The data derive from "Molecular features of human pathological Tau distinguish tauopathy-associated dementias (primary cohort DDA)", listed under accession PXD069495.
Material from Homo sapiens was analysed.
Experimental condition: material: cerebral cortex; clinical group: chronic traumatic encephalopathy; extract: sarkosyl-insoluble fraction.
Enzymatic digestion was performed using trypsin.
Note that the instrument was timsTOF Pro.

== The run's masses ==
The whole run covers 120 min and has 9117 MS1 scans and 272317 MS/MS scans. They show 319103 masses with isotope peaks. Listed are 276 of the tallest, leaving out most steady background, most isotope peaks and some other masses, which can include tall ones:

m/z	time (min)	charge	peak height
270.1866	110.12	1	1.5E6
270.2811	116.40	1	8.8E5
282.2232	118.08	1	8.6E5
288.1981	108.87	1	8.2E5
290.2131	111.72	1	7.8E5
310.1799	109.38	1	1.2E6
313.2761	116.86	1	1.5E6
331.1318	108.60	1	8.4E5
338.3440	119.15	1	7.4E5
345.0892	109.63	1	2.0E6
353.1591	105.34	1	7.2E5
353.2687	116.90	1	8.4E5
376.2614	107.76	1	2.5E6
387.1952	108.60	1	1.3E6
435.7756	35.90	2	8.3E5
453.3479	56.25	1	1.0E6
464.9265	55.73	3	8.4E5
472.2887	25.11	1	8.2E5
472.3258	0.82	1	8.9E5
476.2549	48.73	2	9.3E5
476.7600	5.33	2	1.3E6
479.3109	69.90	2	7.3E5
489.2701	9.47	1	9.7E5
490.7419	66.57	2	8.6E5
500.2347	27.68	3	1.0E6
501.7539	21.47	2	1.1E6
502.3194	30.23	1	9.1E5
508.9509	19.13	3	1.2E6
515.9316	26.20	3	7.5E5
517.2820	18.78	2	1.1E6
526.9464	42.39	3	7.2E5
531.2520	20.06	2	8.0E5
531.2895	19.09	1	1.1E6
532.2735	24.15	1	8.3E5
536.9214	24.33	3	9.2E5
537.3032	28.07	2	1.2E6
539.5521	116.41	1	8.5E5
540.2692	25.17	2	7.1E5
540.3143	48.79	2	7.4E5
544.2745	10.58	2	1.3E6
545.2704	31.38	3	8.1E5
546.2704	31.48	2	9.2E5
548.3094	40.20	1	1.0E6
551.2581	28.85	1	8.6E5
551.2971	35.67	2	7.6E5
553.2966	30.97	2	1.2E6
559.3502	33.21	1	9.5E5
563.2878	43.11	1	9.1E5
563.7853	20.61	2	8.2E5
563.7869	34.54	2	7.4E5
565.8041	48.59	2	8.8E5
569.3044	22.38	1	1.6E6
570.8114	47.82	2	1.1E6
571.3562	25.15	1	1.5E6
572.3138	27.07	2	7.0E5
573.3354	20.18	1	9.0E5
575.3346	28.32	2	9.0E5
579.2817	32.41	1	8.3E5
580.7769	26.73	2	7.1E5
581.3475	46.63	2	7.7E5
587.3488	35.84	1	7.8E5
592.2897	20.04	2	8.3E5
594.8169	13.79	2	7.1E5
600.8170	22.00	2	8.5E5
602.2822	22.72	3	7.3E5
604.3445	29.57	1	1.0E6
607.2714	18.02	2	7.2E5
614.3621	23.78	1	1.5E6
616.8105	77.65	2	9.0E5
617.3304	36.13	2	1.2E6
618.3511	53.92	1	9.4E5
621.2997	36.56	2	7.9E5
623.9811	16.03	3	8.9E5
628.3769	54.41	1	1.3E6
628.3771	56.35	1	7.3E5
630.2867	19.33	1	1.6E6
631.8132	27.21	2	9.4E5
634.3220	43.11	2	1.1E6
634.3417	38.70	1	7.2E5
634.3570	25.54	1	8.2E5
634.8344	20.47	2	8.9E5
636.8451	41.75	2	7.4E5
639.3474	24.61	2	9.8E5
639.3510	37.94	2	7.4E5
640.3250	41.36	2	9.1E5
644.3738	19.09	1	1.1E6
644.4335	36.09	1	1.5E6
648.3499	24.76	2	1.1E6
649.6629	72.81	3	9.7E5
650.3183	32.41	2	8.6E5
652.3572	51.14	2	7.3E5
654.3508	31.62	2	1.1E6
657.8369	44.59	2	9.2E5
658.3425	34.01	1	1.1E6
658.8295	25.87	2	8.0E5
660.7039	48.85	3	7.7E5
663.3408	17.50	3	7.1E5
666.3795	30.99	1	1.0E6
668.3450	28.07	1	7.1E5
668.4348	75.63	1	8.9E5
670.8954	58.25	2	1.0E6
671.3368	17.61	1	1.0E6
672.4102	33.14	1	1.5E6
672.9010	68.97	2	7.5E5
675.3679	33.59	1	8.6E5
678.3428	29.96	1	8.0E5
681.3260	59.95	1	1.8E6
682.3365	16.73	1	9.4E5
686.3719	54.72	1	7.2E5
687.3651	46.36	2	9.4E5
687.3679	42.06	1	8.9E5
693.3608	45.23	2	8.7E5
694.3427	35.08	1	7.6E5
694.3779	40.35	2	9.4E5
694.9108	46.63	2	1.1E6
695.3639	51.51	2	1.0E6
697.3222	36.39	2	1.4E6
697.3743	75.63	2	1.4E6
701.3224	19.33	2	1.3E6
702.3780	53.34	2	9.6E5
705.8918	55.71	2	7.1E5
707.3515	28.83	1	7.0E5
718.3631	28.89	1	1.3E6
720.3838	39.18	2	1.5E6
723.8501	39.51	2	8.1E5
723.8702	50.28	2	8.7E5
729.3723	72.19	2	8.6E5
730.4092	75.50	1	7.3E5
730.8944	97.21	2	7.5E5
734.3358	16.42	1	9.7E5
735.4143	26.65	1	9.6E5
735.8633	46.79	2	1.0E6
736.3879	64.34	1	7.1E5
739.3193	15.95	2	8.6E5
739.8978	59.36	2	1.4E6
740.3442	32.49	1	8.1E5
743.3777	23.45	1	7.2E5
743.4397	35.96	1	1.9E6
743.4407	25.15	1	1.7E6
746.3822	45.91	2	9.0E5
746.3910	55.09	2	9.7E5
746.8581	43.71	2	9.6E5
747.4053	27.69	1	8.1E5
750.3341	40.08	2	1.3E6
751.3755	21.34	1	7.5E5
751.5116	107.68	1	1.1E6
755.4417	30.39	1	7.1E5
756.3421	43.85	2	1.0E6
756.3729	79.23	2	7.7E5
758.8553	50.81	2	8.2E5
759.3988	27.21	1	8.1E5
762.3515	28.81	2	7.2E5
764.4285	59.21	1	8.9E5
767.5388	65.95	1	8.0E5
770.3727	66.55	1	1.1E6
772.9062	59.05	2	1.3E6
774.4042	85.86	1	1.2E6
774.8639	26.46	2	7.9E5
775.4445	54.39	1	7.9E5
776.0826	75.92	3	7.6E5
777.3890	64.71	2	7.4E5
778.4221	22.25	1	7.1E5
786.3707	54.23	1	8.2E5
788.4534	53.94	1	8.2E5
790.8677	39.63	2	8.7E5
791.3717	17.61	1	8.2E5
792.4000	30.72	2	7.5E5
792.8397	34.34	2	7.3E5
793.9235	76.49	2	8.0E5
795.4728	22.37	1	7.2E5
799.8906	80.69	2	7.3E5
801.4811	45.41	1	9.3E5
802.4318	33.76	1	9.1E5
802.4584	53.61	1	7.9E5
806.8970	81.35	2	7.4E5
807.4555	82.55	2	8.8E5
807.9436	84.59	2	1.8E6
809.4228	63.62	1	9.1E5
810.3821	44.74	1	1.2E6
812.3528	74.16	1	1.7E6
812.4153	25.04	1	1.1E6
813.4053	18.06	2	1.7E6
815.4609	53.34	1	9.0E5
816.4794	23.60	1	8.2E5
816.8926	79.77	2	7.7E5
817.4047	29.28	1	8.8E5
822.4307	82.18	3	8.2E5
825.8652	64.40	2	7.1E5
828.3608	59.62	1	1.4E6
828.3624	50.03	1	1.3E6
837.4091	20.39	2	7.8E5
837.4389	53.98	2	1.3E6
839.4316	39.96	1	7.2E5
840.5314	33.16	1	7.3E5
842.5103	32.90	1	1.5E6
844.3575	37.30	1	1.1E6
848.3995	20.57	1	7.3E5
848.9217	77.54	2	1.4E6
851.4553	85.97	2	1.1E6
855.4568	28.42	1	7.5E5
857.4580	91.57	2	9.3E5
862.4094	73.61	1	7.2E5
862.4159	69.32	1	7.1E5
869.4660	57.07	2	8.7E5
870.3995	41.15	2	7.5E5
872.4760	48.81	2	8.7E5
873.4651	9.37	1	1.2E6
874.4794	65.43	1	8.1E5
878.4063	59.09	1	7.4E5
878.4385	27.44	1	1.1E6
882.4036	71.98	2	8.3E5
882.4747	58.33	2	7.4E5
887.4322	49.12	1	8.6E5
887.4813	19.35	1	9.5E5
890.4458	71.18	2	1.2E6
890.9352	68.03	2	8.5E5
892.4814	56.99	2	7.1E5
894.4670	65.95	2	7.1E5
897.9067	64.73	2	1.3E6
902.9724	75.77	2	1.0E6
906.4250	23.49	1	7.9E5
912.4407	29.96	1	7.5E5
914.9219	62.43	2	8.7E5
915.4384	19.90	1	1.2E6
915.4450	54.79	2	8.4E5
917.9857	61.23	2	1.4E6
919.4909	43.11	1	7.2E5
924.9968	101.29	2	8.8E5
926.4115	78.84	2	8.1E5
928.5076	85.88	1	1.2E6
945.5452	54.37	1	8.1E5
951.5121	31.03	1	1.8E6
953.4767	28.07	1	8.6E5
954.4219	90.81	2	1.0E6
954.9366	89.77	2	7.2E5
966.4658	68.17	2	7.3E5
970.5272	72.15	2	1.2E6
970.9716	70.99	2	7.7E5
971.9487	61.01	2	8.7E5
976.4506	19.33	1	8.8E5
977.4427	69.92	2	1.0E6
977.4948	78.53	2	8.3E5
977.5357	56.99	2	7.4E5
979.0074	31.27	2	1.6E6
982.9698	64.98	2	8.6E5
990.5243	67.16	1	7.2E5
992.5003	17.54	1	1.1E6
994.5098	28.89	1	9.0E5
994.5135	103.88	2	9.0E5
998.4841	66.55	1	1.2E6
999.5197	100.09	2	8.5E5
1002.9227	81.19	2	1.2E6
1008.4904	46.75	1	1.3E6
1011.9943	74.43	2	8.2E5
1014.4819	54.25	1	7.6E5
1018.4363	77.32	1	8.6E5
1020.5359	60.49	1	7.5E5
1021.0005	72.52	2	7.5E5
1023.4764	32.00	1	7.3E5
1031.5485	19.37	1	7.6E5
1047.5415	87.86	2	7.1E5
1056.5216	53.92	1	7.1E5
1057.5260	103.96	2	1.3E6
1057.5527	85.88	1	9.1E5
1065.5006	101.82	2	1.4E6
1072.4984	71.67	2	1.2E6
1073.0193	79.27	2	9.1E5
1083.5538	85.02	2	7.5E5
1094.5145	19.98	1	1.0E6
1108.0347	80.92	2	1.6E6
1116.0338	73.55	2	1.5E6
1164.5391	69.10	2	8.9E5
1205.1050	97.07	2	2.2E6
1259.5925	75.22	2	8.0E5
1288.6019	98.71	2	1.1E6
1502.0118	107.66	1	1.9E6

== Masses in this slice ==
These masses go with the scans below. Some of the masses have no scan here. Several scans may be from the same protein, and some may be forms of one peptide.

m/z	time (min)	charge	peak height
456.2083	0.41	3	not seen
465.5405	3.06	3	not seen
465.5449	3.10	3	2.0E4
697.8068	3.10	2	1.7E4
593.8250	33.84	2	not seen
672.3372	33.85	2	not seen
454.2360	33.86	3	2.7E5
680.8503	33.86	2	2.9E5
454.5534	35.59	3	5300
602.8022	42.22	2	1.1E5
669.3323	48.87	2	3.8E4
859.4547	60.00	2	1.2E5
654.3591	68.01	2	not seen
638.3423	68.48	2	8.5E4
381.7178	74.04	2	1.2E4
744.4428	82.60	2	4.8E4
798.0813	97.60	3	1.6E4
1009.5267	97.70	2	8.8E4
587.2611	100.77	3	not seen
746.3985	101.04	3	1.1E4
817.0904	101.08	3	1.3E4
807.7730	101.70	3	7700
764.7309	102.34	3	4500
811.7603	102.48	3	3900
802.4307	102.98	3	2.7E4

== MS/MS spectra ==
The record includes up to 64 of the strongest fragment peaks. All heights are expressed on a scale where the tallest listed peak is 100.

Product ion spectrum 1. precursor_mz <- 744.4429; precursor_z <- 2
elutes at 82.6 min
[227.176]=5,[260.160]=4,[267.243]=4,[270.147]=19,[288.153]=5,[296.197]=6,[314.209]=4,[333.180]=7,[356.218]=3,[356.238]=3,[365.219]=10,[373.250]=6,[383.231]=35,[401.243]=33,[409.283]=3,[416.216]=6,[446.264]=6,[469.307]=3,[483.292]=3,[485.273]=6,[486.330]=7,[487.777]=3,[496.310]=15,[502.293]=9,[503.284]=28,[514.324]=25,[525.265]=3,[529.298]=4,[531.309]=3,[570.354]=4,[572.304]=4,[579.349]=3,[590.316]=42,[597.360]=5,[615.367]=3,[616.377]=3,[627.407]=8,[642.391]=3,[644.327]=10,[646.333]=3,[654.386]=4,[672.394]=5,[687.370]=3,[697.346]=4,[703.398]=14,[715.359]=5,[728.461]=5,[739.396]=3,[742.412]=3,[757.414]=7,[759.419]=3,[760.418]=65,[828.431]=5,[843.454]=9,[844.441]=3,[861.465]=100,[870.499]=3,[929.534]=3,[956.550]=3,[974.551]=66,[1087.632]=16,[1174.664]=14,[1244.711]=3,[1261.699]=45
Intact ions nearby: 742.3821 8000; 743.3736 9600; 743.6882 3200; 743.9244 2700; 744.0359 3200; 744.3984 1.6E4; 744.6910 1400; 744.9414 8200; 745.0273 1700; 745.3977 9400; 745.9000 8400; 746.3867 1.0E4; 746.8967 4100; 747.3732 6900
Fragment assignments: 227.176 is b2, 288.153 is int. ISS, 296.197 is b3-H2O, 314.209 is b3, 333.180 is y3, 383.231 is b4-H2O, 401.243 is b4, 446.264 is y4, 485.273 is y5-H2O, 486.330 is a5, 487.777 is y10 2+, 496.310 is b5-H2O, 503.284 is y5, 514.324 is b5, 572.304 is y6-H2O, 590.316 is y6, 627.407 is b6, 703.398 is y7, 728.461 is b7, 742.412 is y8-H2O, 760.418 is y8, 843.454 is y9-H2O, 844.441 is y9-NH3, 861.465 is y9, 956.550 is y10-H2O, 974.551 is y10, 1087.632 is y11, 1174.664 is y12, 1261.699 is y13
Putative peptide: IISSLITGLSGLDAK
ID confidence: high, 99%
Source protein: Excitatory amino acid transporter 2 (SLC1A2, P43004)

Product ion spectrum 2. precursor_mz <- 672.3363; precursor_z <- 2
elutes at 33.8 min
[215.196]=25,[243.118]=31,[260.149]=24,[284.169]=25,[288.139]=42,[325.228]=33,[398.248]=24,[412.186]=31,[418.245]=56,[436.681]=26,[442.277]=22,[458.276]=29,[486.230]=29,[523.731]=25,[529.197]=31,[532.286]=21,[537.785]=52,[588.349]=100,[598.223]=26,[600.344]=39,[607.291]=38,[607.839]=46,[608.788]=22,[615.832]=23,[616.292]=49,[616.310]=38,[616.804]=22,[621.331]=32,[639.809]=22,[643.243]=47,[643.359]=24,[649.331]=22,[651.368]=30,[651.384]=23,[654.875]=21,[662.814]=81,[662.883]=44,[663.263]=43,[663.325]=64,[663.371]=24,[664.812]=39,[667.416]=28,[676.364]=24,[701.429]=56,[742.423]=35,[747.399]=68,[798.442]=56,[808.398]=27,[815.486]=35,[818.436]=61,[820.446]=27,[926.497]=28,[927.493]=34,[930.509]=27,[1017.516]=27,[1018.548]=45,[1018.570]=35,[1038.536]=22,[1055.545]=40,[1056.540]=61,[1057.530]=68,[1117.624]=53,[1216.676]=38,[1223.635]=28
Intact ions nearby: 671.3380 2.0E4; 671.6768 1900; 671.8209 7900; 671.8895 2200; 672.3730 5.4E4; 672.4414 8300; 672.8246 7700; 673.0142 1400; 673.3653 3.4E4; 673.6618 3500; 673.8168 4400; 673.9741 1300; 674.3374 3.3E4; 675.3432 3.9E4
Fragment assignments: none
Putative peptide: unknown

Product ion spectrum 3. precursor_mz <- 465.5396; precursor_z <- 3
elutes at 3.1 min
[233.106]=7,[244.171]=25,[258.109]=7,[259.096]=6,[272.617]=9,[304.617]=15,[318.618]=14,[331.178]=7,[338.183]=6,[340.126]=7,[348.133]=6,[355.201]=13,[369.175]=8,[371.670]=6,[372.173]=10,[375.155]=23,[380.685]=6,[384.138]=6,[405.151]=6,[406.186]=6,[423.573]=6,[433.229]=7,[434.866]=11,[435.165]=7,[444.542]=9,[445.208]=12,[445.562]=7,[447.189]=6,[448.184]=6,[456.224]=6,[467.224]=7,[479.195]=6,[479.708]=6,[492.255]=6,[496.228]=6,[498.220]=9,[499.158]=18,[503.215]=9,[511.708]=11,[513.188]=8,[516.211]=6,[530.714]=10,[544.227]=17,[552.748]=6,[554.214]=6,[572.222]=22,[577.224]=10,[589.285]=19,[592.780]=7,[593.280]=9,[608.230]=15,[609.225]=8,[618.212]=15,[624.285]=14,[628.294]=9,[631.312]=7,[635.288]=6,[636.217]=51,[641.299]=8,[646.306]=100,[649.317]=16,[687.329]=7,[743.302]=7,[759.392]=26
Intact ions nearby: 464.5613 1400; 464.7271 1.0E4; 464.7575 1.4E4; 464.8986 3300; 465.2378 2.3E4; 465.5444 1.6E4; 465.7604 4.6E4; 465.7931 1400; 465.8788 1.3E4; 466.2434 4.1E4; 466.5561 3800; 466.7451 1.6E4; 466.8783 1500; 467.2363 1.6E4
Fragment assignments: 259.096 is int. EE, 318.618 is b5 2+, 338.183 is int. SHL, 340.126 is int. HDS, 355.201 is y3-H2O, 375.155 is b6 2+, 384.138 is a3, 447.189 is b8 2+, 499.158 is b4, 511.708 is b9 2+, 589.285 is y5, 608.230 is a5, 618.212 is b5-H2O, 628.294 is y6-H2O, 636.217 is b5, 646.306 is y6, 759.392 is y7
Putative peptide: [+27.9949]-MHDSHLGSEEPK
ID confidence: medium, 80%
Next best: MHDS[+27.9949]HLGSEEPK, very low, 5%
Too few site-determining ions to place the modification firmly.
Source protein: Excitatory amino acid transporter 2 (SLC1A2, P43004)

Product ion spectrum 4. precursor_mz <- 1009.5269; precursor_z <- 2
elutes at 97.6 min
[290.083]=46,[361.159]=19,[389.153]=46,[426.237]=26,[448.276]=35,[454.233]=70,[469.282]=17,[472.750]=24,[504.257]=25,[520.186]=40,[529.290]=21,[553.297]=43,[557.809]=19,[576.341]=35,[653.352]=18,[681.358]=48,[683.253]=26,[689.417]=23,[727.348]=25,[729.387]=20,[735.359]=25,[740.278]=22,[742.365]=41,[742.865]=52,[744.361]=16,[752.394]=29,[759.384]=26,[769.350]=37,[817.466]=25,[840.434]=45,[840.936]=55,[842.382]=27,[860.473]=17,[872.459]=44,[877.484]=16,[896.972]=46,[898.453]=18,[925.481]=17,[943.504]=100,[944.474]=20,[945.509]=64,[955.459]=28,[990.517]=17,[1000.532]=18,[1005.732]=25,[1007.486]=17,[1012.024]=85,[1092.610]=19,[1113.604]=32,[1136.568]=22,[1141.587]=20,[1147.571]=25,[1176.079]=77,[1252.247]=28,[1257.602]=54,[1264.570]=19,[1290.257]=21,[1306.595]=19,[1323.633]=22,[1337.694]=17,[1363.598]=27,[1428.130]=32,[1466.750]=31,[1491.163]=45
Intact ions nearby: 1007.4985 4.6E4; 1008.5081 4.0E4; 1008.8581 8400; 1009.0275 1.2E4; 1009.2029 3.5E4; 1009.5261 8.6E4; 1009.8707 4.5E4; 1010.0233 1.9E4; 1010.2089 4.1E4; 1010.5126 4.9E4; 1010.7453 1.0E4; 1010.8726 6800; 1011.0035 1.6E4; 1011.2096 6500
Fragment assignments: 426.237 is a4, 448.276 is y4, 454.233 is b4, 553.297 is b5, 576.341 is y5, 681.358 is b6, 689.417 is y6, 735.359 is b7-NH3, 752.394 is b7, 817.466 is y7, 1000.532 is precursor-H2O 2+, 1092.610 is y9, 1337.694 is y11
Putative peptide: PENLVQAC[+71.0371]FQQIQTVTK
ID confidence: high, 99%
Source protein: Excitatory amino acid transporter 2 (SLC1A2, P43004)

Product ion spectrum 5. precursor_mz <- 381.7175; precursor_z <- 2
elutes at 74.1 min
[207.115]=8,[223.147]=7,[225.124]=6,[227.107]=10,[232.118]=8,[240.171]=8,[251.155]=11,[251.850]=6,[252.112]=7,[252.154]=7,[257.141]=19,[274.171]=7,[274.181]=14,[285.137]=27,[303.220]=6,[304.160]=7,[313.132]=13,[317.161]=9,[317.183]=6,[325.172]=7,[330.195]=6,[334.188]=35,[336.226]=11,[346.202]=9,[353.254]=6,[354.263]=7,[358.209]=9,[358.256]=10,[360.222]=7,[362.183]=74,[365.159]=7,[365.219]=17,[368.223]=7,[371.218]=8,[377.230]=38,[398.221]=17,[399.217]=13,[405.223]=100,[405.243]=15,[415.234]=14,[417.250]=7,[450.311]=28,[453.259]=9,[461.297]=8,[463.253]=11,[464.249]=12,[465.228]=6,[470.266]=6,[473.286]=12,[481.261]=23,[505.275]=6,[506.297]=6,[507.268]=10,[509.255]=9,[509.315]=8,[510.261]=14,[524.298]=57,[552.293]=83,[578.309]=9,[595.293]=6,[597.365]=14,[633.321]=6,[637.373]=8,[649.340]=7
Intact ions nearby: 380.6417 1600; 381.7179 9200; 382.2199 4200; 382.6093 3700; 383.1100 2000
Fragment assignments: 251.155 is b2, 325.172 is y6 2+, 330.195 is b3-H2O, 358.209 is y3, 377.230 is a4, 405.223 is b4, 415.234 is y4, 649.340 is y6
Putative peptide: IHPGNPK
ID confidence: medium, 80%
Next best: none of these, very low, 20%
Source protein: Excitatory amino acid transporter 2 (SLC1A2, P43004), if the peptide is right

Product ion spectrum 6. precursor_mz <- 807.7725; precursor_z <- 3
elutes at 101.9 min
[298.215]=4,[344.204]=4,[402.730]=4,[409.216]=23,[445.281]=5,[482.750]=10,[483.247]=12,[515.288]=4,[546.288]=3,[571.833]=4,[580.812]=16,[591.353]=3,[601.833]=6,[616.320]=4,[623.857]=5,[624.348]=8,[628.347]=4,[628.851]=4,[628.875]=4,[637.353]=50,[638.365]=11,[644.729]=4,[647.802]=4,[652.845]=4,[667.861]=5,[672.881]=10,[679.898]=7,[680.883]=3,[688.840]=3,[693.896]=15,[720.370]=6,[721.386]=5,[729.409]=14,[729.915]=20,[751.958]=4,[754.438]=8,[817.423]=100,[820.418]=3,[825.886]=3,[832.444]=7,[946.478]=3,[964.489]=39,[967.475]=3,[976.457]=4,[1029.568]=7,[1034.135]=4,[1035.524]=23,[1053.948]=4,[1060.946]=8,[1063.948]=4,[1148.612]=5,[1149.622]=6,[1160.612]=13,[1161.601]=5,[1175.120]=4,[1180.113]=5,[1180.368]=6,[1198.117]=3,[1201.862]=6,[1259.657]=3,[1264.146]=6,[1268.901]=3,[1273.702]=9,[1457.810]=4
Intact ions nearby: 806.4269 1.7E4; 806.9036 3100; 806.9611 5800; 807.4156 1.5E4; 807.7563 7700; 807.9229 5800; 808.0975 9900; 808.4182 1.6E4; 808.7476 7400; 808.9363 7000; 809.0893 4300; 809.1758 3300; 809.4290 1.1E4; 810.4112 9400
Fragment assignments: 409.216 is y7 2+, 445.281 is int. LIAF, 482.750 is y8 2+, 515.288 is b10 2+, 580.812 is b11 2+, 628.347 is b12-H2O 2+, 628.851 is b12-H2O 2+ isotope, 637.353 is b12 2+, 693.896 is b13 2+, 720.370 is y6, 729.409 is b14 2+, 729.915 is b14 2+ isotope, 817.423 is y7, 946.478 is y8-H2O, 964.489 is y8, 1029.568 is b10, 1035.524 is y9, 1148.612 is y10, 1149.622 is y10 isotope, 1160.612 is b11, 1273.702 is b12, 1457.810 is b14
Putative peptide: LASPIHPDVVMLIAFPGDILM[+15.9949]R
ID confidence: fairly high, 90%
Source protein: Excitatory amino acid transporter 2 (SLC1A2, P43004)

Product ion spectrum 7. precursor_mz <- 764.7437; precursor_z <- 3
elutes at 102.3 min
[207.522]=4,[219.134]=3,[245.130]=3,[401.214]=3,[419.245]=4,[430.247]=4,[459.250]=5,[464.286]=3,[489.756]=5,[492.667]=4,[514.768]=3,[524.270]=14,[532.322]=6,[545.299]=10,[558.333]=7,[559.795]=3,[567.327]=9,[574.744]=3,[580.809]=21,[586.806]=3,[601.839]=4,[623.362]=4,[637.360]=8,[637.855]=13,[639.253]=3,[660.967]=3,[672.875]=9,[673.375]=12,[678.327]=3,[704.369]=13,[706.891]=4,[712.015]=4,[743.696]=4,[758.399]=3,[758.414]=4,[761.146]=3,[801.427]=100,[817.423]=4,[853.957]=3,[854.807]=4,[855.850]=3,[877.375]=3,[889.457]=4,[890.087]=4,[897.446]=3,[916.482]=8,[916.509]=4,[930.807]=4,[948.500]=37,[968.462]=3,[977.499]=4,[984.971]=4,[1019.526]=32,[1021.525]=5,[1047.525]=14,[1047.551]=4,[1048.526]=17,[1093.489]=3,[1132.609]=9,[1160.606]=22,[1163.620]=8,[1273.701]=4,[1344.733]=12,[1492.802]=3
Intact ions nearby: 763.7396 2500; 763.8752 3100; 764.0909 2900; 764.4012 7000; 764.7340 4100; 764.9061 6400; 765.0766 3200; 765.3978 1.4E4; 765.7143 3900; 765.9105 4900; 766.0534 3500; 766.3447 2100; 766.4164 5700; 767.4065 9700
Fragment assignments: 245.130 is int. ML, 401.214 is y7 2+, 419.245 is y3, 524.270 is b10 2+, 532.322 is y4, 580.809 is b11 2+, 623.362 is y11 2+, 637.360 is b12 2+, 672.875 is b13 2+, 673.375 is b13 2+ isotope, 704.369 is y6, 801.427 is y7, 817.423 is b8, 916.482 is b9, 948.500 is y8, 1019.526 is y9, 1047.525 is b10, 1048.526 is b10 isotope, 1132.609 is y10, 1160.606 is b11, 1273.701 is b12, 1344.733 is b13
Putative peptide: ASPIHPDVVMLIAFPGDILMR
ID confidence: high, 99%
Source protein: Excitatory amino acid transporter 2 (SLC1A2, P43004)

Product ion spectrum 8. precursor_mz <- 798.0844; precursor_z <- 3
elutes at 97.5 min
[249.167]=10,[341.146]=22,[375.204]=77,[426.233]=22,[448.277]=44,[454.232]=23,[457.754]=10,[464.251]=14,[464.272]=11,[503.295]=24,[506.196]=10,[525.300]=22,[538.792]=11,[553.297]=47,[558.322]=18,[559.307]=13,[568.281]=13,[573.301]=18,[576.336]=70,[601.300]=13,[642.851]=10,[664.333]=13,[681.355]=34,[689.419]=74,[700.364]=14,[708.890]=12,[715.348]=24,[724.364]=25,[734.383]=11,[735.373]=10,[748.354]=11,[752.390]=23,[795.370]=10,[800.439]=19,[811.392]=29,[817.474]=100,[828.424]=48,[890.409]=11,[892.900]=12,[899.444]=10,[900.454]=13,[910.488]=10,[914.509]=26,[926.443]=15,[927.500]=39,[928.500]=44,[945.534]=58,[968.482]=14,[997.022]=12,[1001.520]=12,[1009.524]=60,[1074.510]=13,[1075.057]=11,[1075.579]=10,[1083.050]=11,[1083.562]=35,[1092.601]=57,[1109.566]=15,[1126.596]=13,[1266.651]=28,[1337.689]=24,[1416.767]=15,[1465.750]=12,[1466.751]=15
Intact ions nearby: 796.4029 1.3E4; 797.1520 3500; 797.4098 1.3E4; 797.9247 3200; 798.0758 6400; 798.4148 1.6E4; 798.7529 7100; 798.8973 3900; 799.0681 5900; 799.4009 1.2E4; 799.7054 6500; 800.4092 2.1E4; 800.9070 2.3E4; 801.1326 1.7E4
Relative to scan 4, this peptide measures about 374.19 Da heavier. Recurring here: that scan's y4, y5, y6, y7, y9 and y11. Shifted by that mass: that scan's b4 to 828.424 (b7 here), b5 to 927.500 (b8 here), b7 to 1126.596 (b10 here).
Fragment assignments: 341.146 is int. PEN, 375.204 is b3, 448.277 is y4, 454.232 is int. PENL, 464.272 is y8-H2O 2+, 553.297 is int. PENLV, 558.322 is y5-H2O, 559.307 is y5-NH3, 573.301 is a5, 576.336 is y5, 601.300 is b5, 681.355 is int. PENLVQ, 689.419 is y6, 715.348 is b6, 724.364 is y12-H2O 2+, 811.392 is b7-NH3, 817.474 is y7, 828.424 is b7, 927.500 is b8, 928.500 is y8-NH3, 945.534 is y8, 1009.524 is y17 2+, 1075.579 is y9-NH3, 1083.050 is y18 2+, 1092.601 is y9, 1109.566 is b10-NH3, 1126.596 is b10, 1266.651 is y10, 1337.689 is y11, 1465.750 is y12, 1466.751 is y12 isotope
Putative peptide: NLFPENLVQAC[+71.0371]FQQIQTVTK
ID confidence: high, 99%
Source protein: Excitatory amino acid transporter 2 (SLC1A2, P43004)

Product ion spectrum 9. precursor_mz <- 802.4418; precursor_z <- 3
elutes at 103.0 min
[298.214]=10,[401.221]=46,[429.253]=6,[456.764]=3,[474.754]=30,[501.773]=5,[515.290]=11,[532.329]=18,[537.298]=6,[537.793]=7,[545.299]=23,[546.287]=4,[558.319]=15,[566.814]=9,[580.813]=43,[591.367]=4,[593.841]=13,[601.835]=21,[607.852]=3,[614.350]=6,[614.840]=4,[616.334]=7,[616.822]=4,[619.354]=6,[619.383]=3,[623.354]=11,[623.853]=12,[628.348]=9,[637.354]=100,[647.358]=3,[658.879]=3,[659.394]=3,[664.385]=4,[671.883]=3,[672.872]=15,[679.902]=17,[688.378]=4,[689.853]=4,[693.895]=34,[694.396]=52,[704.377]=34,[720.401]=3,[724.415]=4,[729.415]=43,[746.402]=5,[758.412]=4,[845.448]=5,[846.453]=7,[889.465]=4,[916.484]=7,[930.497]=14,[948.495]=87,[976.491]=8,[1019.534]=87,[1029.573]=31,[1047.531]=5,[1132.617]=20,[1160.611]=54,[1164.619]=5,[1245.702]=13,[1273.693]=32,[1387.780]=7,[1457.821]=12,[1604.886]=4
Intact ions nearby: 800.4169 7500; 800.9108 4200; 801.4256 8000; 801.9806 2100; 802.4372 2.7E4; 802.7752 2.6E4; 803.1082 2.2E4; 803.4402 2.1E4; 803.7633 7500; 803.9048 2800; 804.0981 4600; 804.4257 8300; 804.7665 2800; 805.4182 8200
Relative to scan 6, this peptide measures about 15.99 Da lighter. The peaks in common include that scan's b10 2+, b11, b11 2+, b12, b12 2+, b13 2+, b14 and b14 2+. Moved by the same mass, divided by the ion's charge: that scan's y6 to 704.377, y7 2+ to 401.221, y8 to 948.495, y8 2+ to 474.754, y9 to 1019.534.
Fragment assignments: 298.214 is int. LIA, 401.221 is y7 2+, 429.253 is int. MLIA, 474.754 is y8 2+, 515.290 is b10 2+, 532.329 is y4, 566.814 is y10 2+, 580.813 is b11 2+, 614.350 is y11-H2O 2+, 614.840 is y11-NH3 2+, 619.354 is b6, 623.354 is y11 2+, 623.853 is y11 2+ isotope, 628.348 is b12-H2O 2+, 637.354 is b12 2+, 647.358 is y5, 693.895 is b13 2+, 694.396 is b13 2+ isotope, 704.377 is y6, 720.401 is b14-H2O 2+, 729.415 is b14 2+, 845.448 is y15 2+, 930.497 is b9, 948.495 is y8, 1019.534 is y9, 1029.573 is b10, 1132.617 is y10, 1160.611 is b11, 1245.702 is y11, 1273.693 is b12, 1457.821 is b14, 1604.886 is b15
Putative peptide: LASPIHPDVVMLIAFPGDILMR
ID confidence: high, 99%
Source protein: Excitatory amino acid transporter 2 (SLC1A2, P43004)

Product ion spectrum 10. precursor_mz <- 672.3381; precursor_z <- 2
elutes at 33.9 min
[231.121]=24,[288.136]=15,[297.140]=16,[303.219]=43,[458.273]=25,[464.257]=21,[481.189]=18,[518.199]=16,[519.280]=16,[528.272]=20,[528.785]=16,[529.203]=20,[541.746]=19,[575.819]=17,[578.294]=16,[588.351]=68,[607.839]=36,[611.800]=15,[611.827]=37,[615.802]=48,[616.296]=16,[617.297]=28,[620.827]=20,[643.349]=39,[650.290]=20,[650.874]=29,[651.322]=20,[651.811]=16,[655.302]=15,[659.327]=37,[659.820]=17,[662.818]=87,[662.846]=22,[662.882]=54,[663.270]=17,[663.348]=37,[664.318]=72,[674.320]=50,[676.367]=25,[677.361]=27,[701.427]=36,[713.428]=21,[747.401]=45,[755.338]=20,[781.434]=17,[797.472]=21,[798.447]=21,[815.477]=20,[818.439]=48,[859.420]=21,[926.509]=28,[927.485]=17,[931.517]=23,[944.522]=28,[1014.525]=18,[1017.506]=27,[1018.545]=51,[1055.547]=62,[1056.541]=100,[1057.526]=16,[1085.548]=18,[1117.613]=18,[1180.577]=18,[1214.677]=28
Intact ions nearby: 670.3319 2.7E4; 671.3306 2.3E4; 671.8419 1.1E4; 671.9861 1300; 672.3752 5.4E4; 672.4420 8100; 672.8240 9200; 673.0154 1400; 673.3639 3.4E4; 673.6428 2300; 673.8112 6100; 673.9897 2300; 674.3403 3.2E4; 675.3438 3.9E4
Fragment assignments: none
Putative peptide: no confident match

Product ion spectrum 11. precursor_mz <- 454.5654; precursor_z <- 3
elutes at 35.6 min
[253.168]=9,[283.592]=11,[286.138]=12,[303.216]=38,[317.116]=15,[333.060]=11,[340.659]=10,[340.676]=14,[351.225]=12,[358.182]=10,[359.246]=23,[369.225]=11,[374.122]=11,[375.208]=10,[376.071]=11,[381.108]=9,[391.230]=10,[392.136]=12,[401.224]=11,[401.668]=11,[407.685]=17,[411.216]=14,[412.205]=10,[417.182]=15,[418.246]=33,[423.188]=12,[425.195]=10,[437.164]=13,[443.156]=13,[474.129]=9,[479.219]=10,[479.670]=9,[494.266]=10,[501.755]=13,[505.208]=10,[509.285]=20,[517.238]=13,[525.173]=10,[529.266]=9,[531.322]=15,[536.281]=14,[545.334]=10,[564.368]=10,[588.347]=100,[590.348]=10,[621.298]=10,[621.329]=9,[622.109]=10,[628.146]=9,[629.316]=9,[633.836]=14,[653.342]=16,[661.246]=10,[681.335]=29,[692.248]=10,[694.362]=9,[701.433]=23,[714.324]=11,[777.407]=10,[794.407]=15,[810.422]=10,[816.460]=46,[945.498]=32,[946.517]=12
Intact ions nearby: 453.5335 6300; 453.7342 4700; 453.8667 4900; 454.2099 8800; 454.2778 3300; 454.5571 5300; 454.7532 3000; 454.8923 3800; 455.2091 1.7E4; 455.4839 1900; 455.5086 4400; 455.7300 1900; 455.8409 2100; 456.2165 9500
Fragment assignments: 286.138 is int. N[+0.9840]LG, 303.216 is y2, 351.225 is y6 2+, 374.122 is int. EEN[+0.9840], 417.182 is b3, 418.246 is y3, 529.266 is y9-NH3 2+, 531.322 is y4, 588.347 is y5, 661.246 is b5, 701.433 is y6, 816.460 is y7, 945.498 is y8
Putative peptide: C[+71.0371]LEEN[+0.9840]LGIDKR
ID confidence: high, 99%
Source protein: Excitatory amino acid transporter 2 (SLC1A2, P43004)

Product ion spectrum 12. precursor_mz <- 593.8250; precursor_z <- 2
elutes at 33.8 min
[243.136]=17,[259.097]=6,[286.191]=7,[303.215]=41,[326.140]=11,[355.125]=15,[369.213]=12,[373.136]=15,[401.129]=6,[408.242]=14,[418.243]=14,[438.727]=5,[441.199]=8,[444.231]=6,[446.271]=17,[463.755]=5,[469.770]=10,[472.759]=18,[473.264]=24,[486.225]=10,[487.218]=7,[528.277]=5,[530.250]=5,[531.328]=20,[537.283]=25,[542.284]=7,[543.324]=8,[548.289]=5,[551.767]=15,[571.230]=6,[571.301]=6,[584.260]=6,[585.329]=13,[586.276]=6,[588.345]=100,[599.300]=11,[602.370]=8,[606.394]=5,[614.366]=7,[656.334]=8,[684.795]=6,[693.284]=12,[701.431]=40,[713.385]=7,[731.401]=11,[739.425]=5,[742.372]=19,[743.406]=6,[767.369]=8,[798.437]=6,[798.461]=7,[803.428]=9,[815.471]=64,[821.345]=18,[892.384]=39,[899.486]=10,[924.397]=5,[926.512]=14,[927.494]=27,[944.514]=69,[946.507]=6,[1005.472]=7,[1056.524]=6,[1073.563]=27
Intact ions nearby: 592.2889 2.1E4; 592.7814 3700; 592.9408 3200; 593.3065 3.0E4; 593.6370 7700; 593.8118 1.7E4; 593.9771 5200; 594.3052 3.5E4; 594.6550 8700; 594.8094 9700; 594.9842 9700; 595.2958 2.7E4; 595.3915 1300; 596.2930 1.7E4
Compared with scan 11, this peptide measures about 175.04 Da lighter. The peaks in common include scan 11's y2, y3, y4, y5 and y6.
Fragment assignments: 243.136 is b2, 286.191 is y2-NH3, 303.215 is y2, 355.125 is int. EEN-H2O, 373.136 is int. EEN, 408.242 is y7 2+, 418.243 is y3, 463.755 is y8-H2O 2+, 472.759 is y8 2+, 486.225 is b4, 528.277 is y9-H2O 2+, 531.328 is y4, 537.283 is y9 2+, 588.345 is y5, 599.300 is b5, 656.334 is b6, 701.431 is y6, 798.437 is y7-NH3, 815.471 is y7, 926.512 is y8-H2O, 927.494 is y8-NH3, 944.514 is y8, 1056.524 is y9-NH3, 1073.563 is y9
Putative peptide: LEENLGIDKR
ID confidence: high, 99%
Source protein: Excitatory amino acid transporter 2 (SLC1A2, P43004)

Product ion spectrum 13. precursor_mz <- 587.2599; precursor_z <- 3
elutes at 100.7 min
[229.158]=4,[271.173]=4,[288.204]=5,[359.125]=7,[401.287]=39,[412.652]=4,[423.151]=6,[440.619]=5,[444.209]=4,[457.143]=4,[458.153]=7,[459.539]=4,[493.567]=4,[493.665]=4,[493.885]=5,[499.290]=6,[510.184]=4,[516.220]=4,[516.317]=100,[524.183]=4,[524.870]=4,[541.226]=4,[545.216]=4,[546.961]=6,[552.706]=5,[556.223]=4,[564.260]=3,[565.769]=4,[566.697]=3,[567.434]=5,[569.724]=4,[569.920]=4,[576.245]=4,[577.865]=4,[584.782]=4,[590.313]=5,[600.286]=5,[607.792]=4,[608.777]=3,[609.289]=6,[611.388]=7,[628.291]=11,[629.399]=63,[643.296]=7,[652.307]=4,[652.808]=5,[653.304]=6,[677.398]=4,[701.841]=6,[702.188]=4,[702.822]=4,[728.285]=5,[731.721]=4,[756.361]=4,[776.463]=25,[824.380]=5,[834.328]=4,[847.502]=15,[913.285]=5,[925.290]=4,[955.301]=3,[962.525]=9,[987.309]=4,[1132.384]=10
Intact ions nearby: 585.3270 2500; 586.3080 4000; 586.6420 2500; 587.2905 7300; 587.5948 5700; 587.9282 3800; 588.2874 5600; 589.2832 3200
Fragment assignments: 271.173 is y2-NH3, 288.204 is y2, 359.125 is b3, 401.287 is y3, 499.290 is y4-NH3, 516.317 is y4, 545.216 is b5, 611.388 is y5-H2O, 629.399 is y5, 643.296 is y11-NH3 2+, 776.463 is y6, 847.502 is y7, 913.285 is b8
Putative peptide: NDEVSSLDAFLDLIR with an iron(III) ion in place of three protons (+52.911 Da); the site is not settled
ID confidence: fairly high, 90%
Source protein: Excitatory amino acid transporter 2 (SLC1A2, P43004)

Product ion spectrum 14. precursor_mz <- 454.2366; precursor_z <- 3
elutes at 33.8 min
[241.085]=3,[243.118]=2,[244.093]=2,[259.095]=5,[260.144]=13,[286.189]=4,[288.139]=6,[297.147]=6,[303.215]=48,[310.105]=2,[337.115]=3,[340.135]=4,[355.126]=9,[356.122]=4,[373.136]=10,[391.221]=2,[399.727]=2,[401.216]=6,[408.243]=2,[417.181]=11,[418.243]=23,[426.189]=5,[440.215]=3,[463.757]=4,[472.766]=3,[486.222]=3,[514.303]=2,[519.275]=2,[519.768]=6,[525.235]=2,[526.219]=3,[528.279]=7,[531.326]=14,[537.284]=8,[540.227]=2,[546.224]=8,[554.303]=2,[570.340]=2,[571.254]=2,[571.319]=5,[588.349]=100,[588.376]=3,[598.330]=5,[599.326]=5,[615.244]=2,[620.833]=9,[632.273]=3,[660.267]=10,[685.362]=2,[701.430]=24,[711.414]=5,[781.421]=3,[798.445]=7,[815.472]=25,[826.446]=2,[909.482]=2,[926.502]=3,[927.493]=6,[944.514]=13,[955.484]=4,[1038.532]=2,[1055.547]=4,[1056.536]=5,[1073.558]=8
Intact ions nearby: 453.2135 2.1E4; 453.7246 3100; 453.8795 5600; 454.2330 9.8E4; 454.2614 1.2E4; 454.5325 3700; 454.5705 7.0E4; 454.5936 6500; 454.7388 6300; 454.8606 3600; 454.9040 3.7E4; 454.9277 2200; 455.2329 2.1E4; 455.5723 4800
Against scan 11, the neutral mass is about 0.99 Da lighter. The peaks in common include scan 11's b3, y2, y3, y4, y5 and y6. Moved by the same mass: that scan's b5 to 660.267, y7 to 815.472, y8 to 944.514.
Fragment assignments: 244.093 is int. EN, 259.095 is int. EE, 260.144 is a2, 286.189 is y2-NH3, 288.139 is b2, 303.215 is y2, 355.126 is int. EEN-H2O, 373.136 is int. EEN, 399.727 is y7-NH3 2+, 401.216 is y3-NH3, 408.243 is y7 2+, 417.181 is b3, 418.243 is y3, 463.757 is y8-H2O 2+, 472.766 is y8 2+, 486.222 is int. LEEN, 514.303 is y4-NH3, 528.279 is y9-H2O 2+, 531.326 is y4, 537.284 is y9 2+, 546.224 is b4, 570.340 is y5-H2O, 571.319 is y5-NH3, 588.349 is y5, 632.273 is a5, 660.267 is b5, 701.430 is y6, 798.445 is y7-NH3, 815.472 is y7, 926.502 is y8-H2O, 927.493 is y8-NH3, 944.514 is y8, 1055.547 is y9-H2O, 1056.536 is y9-NH3, 1073.558 is y9
Putative peptide: C[+71.0371]LEENLGIDKR
ID confidence: high, 99%
Source protein: Excitatory amino acid transporter 2 (SLC1A2, P43004)

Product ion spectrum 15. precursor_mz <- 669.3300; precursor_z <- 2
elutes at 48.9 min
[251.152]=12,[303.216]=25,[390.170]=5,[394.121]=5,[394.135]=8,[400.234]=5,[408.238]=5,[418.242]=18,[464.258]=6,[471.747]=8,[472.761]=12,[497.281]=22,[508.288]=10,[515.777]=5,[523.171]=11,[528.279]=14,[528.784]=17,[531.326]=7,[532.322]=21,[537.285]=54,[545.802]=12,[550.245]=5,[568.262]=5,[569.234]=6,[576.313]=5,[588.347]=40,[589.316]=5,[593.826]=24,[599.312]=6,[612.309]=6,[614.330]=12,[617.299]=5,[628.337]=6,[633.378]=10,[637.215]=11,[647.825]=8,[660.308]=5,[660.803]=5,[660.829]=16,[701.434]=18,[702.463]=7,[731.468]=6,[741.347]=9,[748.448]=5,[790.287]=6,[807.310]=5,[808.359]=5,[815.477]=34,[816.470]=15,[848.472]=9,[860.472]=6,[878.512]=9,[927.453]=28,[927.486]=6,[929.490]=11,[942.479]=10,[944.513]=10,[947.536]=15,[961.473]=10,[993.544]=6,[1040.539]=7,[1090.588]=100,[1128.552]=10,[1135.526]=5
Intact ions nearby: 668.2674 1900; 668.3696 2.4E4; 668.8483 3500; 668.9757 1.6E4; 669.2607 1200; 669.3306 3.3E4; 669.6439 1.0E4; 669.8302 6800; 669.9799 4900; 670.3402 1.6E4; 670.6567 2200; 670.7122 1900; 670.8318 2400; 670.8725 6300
Compared with scan 14, the neutral mass is about 23.04 Da lighter. The peaks in common include scan 14's y4, y5, y6, y7, y7 2+, y8, y8 2+ and y9 2+. Shifted by that mass: scan 14's b4 to 523.171, b5 to 637.215.
Fragment assignments: 303.216 is y2, 394.121 is b3, 400.234 is y3-H2O, 408.238 is y7 2+, 418.242 is y3, 472.761 is y8 2+, 523.171 is b4, 528.279 is y9-H2O 2+, 528.784 is y9-H2O 2+ isotope, 531.326 is y4, 537.285 is y9 2+, 588.347 is y5, 593.826 is y10 2+, 637.215 is b5, 660.308 is precursor-H2O 2+, 660.803 is precursor-NH3 2+, 701.434 is y6, 790.287 is b7-NH3, 807.310 is b7, 815.477 is y7, 927.486 is y8-NH3, 944.513 is y8
Putative peptide: C[+47.9847]LEENLGIDKR
ID confidence: fairly high, 90%
Source protein: Excitatory amino acid transporter 2 (SLC1A2, P43004)

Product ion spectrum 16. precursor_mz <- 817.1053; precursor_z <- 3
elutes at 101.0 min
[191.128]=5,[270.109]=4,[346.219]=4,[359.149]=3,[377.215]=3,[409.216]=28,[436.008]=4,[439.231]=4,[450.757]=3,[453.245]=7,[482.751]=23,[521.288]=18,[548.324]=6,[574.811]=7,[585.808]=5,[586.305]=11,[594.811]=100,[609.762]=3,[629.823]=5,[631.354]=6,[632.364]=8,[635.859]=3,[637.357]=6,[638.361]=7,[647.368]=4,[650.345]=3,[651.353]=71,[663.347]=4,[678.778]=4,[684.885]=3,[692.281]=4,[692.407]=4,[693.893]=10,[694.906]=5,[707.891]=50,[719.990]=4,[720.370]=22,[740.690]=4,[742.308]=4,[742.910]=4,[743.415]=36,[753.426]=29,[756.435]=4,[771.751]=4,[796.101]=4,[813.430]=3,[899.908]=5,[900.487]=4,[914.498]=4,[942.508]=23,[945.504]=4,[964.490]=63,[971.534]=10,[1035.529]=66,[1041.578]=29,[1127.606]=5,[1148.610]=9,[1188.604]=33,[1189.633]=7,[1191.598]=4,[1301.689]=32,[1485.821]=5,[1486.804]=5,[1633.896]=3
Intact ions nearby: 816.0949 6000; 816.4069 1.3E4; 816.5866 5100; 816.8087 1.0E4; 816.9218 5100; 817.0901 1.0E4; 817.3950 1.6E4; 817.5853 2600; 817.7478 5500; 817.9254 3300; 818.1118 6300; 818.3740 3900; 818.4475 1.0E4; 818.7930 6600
Fragment assignments: none
Putative peptide: no peptide assigned

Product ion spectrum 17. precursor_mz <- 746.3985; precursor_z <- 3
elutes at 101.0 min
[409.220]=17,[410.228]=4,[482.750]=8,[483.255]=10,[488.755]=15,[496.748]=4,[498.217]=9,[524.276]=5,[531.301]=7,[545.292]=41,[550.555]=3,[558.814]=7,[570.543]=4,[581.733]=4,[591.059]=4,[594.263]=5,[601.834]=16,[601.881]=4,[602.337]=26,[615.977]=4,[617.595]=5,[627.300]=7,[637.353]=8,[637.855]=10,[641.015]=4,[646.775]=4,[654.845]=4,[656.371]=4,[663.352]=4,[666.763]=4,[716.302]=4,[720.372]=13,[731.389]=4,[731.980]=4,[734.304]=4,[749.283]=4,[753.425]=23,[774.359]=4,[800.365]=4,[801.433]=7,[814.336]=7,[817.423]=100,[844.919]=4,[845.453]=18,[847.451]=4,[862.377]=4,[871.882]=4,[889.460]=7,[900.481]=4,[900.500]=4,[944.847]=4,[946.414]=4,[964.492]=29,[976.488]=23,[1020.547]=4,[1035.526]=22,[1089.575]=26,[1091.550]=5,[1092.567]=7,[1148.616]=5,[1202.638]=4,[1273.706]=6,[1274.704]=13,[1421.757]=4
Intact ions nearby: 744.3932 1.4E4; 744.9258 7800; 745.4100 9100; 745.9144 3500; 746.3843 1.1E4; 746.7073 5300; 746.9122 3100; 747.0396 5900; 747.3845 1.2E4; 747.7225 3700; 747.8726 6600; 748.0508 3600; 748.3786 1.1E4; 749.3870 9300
Against scan 6, the neutral mass is about 184.12 Da lighter. Shared peaks include scan 6's y6, y7, y7 2+, y8, y8 2+, y9 and y10. Moved by the same mass, divided by the ion's charge: that scan's b10 to 845.453 (b8 here), b11 to 976.488 (b9 here), b11 2+ to 488.755 (b9 2+ here), b12 to 1089.575 (b10 here), b12 2+ to 545.292 (b10 2+ here).
Fragment assignments: 409.220 is y7 2+, 482.750 is y8 2+, 488.755 is b9 2+, 531.301 is y4-NH3, 545.292 is b10 2+, 601.834 is b11 2+, 637.353 is b12 2+, 637.855 is b12 2+ isotope, 656.371 is y6-CH4SO, 663.352 is y5, 720.372 is y6, 753.425 is y7-CH4SO, 817.423 is y7, 845.453 is b8, 900.500 is y8-CH4SO, 964.492 is y8, 976.488 is b9, 1035.526 is y9, 1089.575 is b10, 1148.616 is y10, 1273.706 is b12
Putative peptide: SPIHPDVVMLIAFPGDILM[+15.9949]R
ID confidence: fairly high, 90%
Source protein: Excitatory amino acid transporter 2 (SLC1A2, P43004)

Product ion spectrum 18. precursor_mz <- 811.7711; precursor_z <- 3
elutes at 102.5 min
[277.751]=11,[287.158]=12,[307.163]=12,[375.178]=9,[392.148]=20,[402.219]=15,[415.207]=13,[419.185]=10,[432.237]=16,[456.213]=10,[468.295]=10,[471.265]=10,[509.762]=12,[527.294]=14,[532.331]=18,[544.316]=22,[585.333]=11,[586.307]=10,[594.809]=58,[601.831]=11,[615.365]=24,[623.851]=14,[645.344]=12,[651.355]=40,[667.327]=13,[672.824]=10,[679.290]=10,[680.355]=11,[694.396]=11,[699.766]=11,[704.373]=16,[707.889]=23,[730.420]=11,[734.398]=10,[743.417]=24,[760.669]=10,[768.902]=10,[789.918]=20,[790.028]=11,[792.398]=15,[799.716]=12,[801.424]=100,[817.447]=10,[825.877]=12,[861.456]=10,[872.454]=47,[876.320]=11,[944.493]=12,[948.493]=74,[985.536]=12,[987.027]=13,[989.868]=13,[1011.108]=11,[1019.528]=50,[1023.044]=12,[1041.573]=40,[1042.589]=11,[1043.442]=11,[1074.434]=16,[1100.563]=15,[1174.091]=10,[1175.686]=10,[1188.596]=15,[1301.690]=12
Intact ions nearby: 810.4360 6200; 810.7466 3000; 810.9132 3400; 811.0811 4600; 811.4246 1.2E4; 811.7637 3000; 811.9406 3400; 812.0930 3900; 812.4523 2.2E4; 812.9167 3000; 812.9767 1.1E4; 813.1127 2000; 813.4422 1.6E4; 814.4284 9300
Fragment assignments: 402.219 is y3-NH3, 532.331 is y4, 594.809 is b11 2+, 651.355 is b12 2+, 680.355 is y12-NH3 2+, 704.373 is y6, 707.889 is b13 2+, 734.398 is b14-H2O 2+, 743.417 is b14 2+, 801.424 is y7, 948.493 is y8, 1019.528 is y9, 1188.596 is b11, 1301.690 is b12
Putative peptide: [+27.9949]-LASPIHPDVVMLIAFPGDILMR
ID confidence: very low, 25%
Next best: LAS[+27.9949]PIHPDVVMLIAFPGDILMR, very low, 5%; none of these, medium, 70%
Too few site-determining ions to place the modification firmly.
Source protein: Excitatory amino acid transporter 2 (SLC1A2, P43004), if the peptide is right

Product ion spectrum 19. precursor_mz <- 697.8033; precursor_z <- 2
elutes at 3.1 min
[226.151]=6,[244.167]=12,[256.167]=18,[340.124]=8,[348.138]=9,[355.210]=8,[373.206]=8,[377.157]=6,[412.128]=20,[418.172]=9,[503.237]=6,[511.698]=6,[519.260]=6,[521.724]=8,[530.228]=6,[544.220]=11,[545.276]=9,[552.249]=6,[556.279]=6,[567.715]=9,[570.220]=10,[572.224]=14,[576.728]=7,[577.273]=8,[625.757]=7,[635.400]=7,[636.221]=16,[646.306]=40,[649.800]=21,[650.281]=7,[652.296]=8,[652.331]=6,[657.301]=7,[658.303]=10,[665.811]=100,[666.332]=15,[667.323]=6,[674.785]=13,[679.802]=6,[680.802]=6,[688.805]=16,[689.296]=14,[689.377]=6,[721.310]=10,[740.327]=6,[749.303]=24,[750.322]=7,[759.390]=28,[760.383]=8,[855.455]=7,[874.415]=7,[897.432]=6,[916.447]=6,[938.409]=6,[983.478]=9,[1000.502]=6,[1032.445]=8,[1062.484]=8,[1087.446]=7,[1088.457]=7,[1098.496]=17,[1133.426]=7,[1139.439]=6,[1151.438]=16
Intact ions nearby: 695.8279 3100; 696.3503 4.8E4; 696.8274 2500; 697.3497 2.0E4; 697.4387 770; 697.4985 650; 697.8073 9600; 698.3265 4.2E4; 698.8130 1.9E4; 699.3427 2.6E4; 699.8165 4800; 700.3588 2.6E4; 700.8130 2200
Fragment assignments: 244.167 is y2, 340.124 is int. HDS, 373.206 is y3, 412.128 is b3, 511.698 is b9 2+, 636.221 is b5, 646.306 is y6, 688.805 is precursor-H2O 2+, 689.296 is precursor-NH3 2+, 721.310 is a6, 749.303 is b6, 759.390 is y7, 983.478 is y9, 1098.496 is y10, 1133.426 is b10-H2O, 1151.438 is b10
Putative peptide: [+27.9949]-MHDSHLGSEEPK
ID confidence: fairly high, 85%
Next best: none of these, very low, 15%
Source protein: Excitatory amino acid transporter 2 (SLC1A2, P43004)

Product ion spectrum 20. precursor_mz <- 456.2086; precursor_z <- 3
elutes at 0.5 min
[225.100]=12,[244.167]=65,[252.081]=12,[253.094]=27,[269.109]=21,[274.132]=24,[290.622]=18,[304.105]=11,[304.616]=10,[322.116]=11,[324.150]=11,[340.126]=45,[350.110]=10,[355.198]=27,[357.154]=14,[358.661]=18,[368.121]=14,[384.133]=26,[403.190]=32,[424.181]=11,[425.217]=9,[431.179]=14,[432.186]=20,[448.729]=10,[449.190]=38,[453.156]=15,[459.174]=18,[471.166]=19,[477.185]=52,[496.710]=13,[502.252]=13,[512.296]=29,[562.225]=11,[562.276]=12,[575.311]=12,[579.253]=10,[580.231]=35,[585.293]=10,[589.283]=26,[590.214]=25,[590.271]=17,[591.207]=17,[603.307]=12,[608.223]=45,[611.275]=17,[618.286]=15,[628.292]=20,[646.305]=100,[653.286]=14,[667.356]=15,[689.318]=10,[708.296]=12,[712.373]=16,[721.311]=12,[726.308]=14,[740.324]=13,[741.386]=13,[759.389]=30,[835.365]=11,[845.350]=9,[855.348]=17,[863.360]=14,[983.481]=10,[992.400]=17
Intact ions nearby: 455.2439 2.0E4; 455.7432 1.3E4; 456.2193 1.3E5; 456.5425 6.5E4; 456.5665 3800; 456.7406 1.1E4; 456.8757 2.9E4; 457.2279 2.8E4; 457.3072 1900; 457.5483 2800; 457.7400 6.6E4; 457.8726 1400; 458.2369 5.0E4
Against scan 19, this peptide measures about 27.99 Da lighter. The peaks in common include scan 19's y2, y6, y7 and y9. Moved by the same mass: scan 19's b3 to 384.133, b5 to 608.223, b6 to 721.311.
Fragment assignments: 225.100 is int. SH, 244.167 is y2, 253.094 is int. HD, 269.109 is b2, 304.616 is b5 2+, 322.116 is int. HDS-H2O, 340.126 is int. HDS, 355.198 is y3-H2O, 384.133 is b3, 424.181 is b8-H2O 2+, 448.729 is y8 2+, 453.156 is b4-H2O, 471.166 is b4, 477.185 is int. HDSH, 502.252 is y4, 562.225 is b10 2+, 580.231 is a5, 589.283 is y5, 590.214 is b5-H2O, 608.223 is b5, 618.286 is y11 2+, 628.292 is y6-H2O, 646.305 is y6, 721.311 is b6, 741.386 is y7-H2O, 759.389 is y7, 983.481 is y9
Putative peptide: MHDSHLGSEEPK
ID confidence: high, 99%
Source protein: Excitatory amino acid transporter 2 (SLC1A2, P43004)

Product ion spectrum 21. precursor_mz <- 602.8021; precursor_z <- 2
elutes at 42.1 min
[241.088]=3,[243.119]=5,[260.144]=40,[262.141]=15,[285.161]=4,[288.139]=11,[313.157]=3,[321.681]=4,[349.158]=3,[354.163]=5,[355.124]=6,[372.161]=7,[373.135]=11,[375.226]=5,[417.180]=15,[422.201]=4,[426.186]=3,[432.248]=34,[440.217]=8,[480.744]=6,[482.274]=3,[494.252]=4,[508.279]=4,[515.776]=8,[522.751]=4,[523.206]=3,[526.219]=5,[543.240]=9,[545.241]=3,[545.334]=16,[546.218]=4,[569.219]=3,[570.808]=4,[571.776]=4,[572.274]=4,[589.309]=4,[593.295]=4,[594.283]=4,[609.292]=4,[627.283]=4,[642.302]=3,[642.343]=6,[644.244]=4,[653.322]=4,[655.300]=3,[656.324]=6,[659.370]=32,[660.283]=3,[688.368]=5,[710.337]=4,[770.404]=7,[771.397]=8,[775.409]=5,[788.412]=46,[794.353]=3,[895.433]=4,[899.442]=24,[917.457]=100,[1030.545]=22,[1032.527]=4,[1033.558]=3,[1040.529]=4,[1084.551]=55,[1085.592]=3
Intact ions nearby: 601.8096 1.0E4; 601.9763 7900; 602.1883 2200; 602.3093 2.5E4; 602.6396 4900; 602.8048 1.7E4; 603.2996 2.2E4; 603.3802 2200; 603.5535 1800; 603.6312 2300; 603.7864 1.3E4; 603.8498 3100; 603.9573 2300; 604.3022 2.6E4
Compared with scan 14, the neutral mass is about 156.10 Da lighter. Shared peaks include that scan's b2, b3 and b4. Moved by the same mass: scan 14's y3 to 262.141 (y2 here), y4 to 375.226 (y3 here), y5 to 432.248 (y4 here), y6 to 545.334 (y5 here), y7 to 659.370 (y6 here).
Fragment assignments: 260.144 is a2, 262.141 is y2, 288.139 is b2, 321.681 is y6-NH3 2+, 355.124 is int. EEN-H2O, 373.135 is int. EEN, 375.226 is y3, 417.180 is b3, 432.248 is y4, 515.776 is y9 2+, 545.334 is y5, 546.218 is b4, 594.283 is precursor-NH3 2+, 642.343 is y6-NH3, 659.370 is y6, 770.404 is y7-H2O, 771.397 is y7-NH3, 788.412 is y7, 899.442 is y8-H2O, 917.457 is y8, 1030.545 is y9
Putative peptide: C[+71.0371]LEENLGIDK
ID confidence: high, 99%
Source protein: Excitatory amino acid transporter 2 (SLC1A2, P43004)

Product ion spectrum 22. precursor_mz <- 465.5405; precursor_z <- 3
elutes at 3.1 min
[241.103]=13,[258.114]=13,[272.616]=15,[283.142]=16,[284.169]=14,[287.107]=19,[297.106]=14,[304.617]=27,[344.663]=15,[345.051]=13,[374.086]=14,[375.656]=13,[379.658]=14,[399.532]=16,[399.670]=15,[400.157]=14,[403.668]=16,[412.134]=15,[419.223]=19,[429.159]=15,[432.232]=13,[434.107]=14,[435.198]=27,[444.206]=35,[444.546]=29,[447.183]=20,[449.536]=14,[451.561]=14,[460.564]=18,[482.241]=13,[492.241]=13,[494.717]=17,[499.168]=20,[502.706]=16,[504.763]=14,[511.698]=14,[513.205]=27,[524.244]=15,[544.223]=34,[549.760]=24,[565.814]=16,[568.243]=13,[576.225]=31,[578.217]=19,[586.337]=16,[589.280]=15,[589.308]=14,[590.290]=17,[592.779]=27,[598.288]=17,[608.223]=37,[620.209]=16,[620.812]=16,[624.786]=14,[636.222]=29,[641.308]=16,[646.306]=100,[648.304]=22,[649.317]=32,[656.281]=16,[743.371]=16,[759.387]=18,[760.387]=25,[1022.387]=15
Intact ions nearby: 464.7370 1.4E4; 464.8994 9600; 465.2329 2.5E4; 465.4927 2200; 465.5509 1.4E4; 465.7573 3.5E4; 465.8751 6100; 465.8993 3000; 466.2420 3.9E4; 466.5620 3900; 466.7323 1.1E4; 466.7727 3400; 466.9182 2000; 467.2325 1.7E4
Same neutral mass as scan 19, at another charge and at about the same time. Shared peaks include that scan's b3, b5, b9 2+, y6 and y7.
Fragment assignments: 297.106 is b2, 403.668 is b7 2+, 412.134 is b3, 447.183 is b8 2+, 492.241 is y9 2+, 499.168 is b4, 502.706 is b9-H2O 2+, 511.698 is b9 2+, 549.760 is y10 2+, 576.225 is b10 2+, 589.280 is y5, 608.223 is a5, 636.222 is b5, 646.306 is y6, 759.387 is y7, 1022.387 is b9
Putative peptide: [+27.9949]-MHDSHLGSEEPK
ID confidence: medium, 65%
Next best: none of these, very low, 35%
Source protein: Excitatory amino acid transporter 2 (SLC1A2, P43004), if the peptide is right

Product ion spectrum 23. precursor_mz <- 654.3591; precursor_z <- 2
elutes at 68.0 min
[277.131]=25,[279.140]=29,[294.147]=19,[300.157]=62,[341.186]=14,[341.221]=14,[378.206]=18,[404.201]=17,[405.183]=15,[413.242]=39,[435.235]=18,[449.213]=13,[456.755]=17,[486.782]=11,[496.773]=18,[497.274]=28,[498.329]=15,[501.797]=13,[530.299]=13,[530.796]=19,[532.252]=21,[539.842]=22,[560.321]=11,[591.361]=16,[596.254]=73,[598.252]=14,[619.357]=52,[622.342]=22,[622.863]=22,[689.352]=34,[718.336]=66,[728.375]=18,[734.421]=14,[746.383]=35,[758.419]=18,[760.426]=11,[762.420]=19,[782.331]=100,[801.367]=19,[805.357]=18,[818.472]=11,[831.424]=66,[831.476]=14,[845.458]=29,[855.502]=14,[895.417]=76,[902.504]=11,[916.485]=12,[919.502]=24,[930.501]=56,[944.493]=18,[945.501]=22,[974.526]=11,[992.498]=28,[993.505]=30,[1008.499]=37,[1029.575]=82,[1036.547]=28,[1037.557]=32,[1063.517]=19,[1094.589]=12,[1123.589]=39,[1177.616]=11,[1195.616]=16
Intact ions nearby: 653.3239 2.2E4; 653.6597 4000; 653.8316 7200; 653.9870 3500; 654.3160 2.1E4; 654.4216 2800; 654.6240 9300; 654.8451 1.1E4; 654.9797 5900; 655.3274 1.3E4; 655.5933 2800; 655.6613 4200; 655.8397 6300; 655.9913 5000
Against scan 9, this peptide measures about 1097.60 Da lighter. Recurring here: scan 9's b6, b9 and b10.
Fragment assignments: 279.140 is y2, 378.206 is y3, 435.235 is int. SPIH, 449.213 is int. HPDV, 456.755 is b9-H2O 2+, 591.361 is a6, 619.357 is b6, 689.352 is y6, 762.420 is y7-CH4SO, 831.424 is b8, 930.501 is b9, 1029.575 is b10, 1036.547 is y9, 1037.557 is y9 isotope, 1123.589 is y10
Putative peptide: LASPIHPDVVM[+15.9949]L
ID confidence: high, 99%
Source protein: Excitatory amino acid transporter 2 (SLC1A2, P43004)

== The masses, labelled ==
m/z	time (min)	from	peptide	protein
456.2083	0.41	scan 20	MHDSHLGSEEPK	SLC1A2
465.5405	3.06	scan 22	[+27.9949]-MHDSHLGSEEPK (uncertain)	SLC1A2, if the peptide is right
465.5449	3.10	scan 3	[+27.9949]-MHDSHLGSEEPK (site uncertain)	SLC1A2
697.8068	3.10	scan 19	[+27.9949]-MHDSHLGSEEPK	SLC1A2
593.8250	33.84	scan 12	LEENLGIDKR	SLC1A2
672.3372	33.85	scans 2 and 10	unknown	-
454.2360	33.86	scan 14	C[+71.0371]LEENLGIDKR	SLC1A2
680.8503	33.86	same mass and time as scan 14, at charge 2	C[+71.0371]LEENLGIDKR	SLC1A2
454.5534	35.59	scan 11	C[+71.0371]LEEN[+0.9840]LGIDKR	SLC1A2
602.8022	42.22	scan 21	C[+71.0371]LEENLGIDK	SLC1A2
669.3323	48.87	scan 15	C[+47.9847]LEENLGIDKR	SLC1A2
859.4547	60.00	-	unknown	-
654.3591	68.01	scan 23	LASPIHPDVVM[+15.9949]L	SLC1A2
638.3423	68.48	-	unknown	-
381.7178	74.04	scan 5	IHPGNPK (uncertain)	SLC1A2, if the peptide is right
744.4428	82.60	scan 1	IISSLITGLSGLDAK	SLC1A2
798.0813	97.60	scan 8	NLFPENLVQAC[+71.0371]FQQIQTVTK	SLC1A2
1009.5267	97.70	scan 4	PENLVQAC[+71.0371]FQQIQTVTK	SLC1A2
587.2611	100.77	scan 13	NDEVSSLDAFLDLIR and an iron(III) ion in place of three protons (+52.911 Da), position not fixed by the fragments	SLC1A2
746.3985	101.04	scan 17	SPIHPDVVMLIAFPGDILM[+15.9949]R	SLC1A2
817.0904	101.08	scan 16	unknown	-
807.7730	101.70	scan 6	LASPIHPDVVMLIAFPGDILM[+15.9949]R	SLC1A2
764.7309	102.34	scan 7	ASPIHPDVVMLIAFPGDILMR	SLC1A2
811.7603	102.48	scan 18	[+27.9949]-LASPIHPDVVMLIAFPGDILMR (only a guess)	SLC1A2, if the peptide is right
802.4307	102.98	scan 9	LASPIHPDVVMLIAFPGDILMR	SLC1A2

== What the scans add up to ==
- Scans 1, 3, 4, 6, 7, 8, 9, 11, 12, 13, 14, 15, 17, 19, 20, 21 and 23: 12 peptides of Excitatory amino acid transporter 2 (SLC1A2, P43004). These scans cover residues 18-29, 66-87, 97-111, 159-193 and 374-384 of its 574 residues. Scans 5, 18 and 22 may belong here too.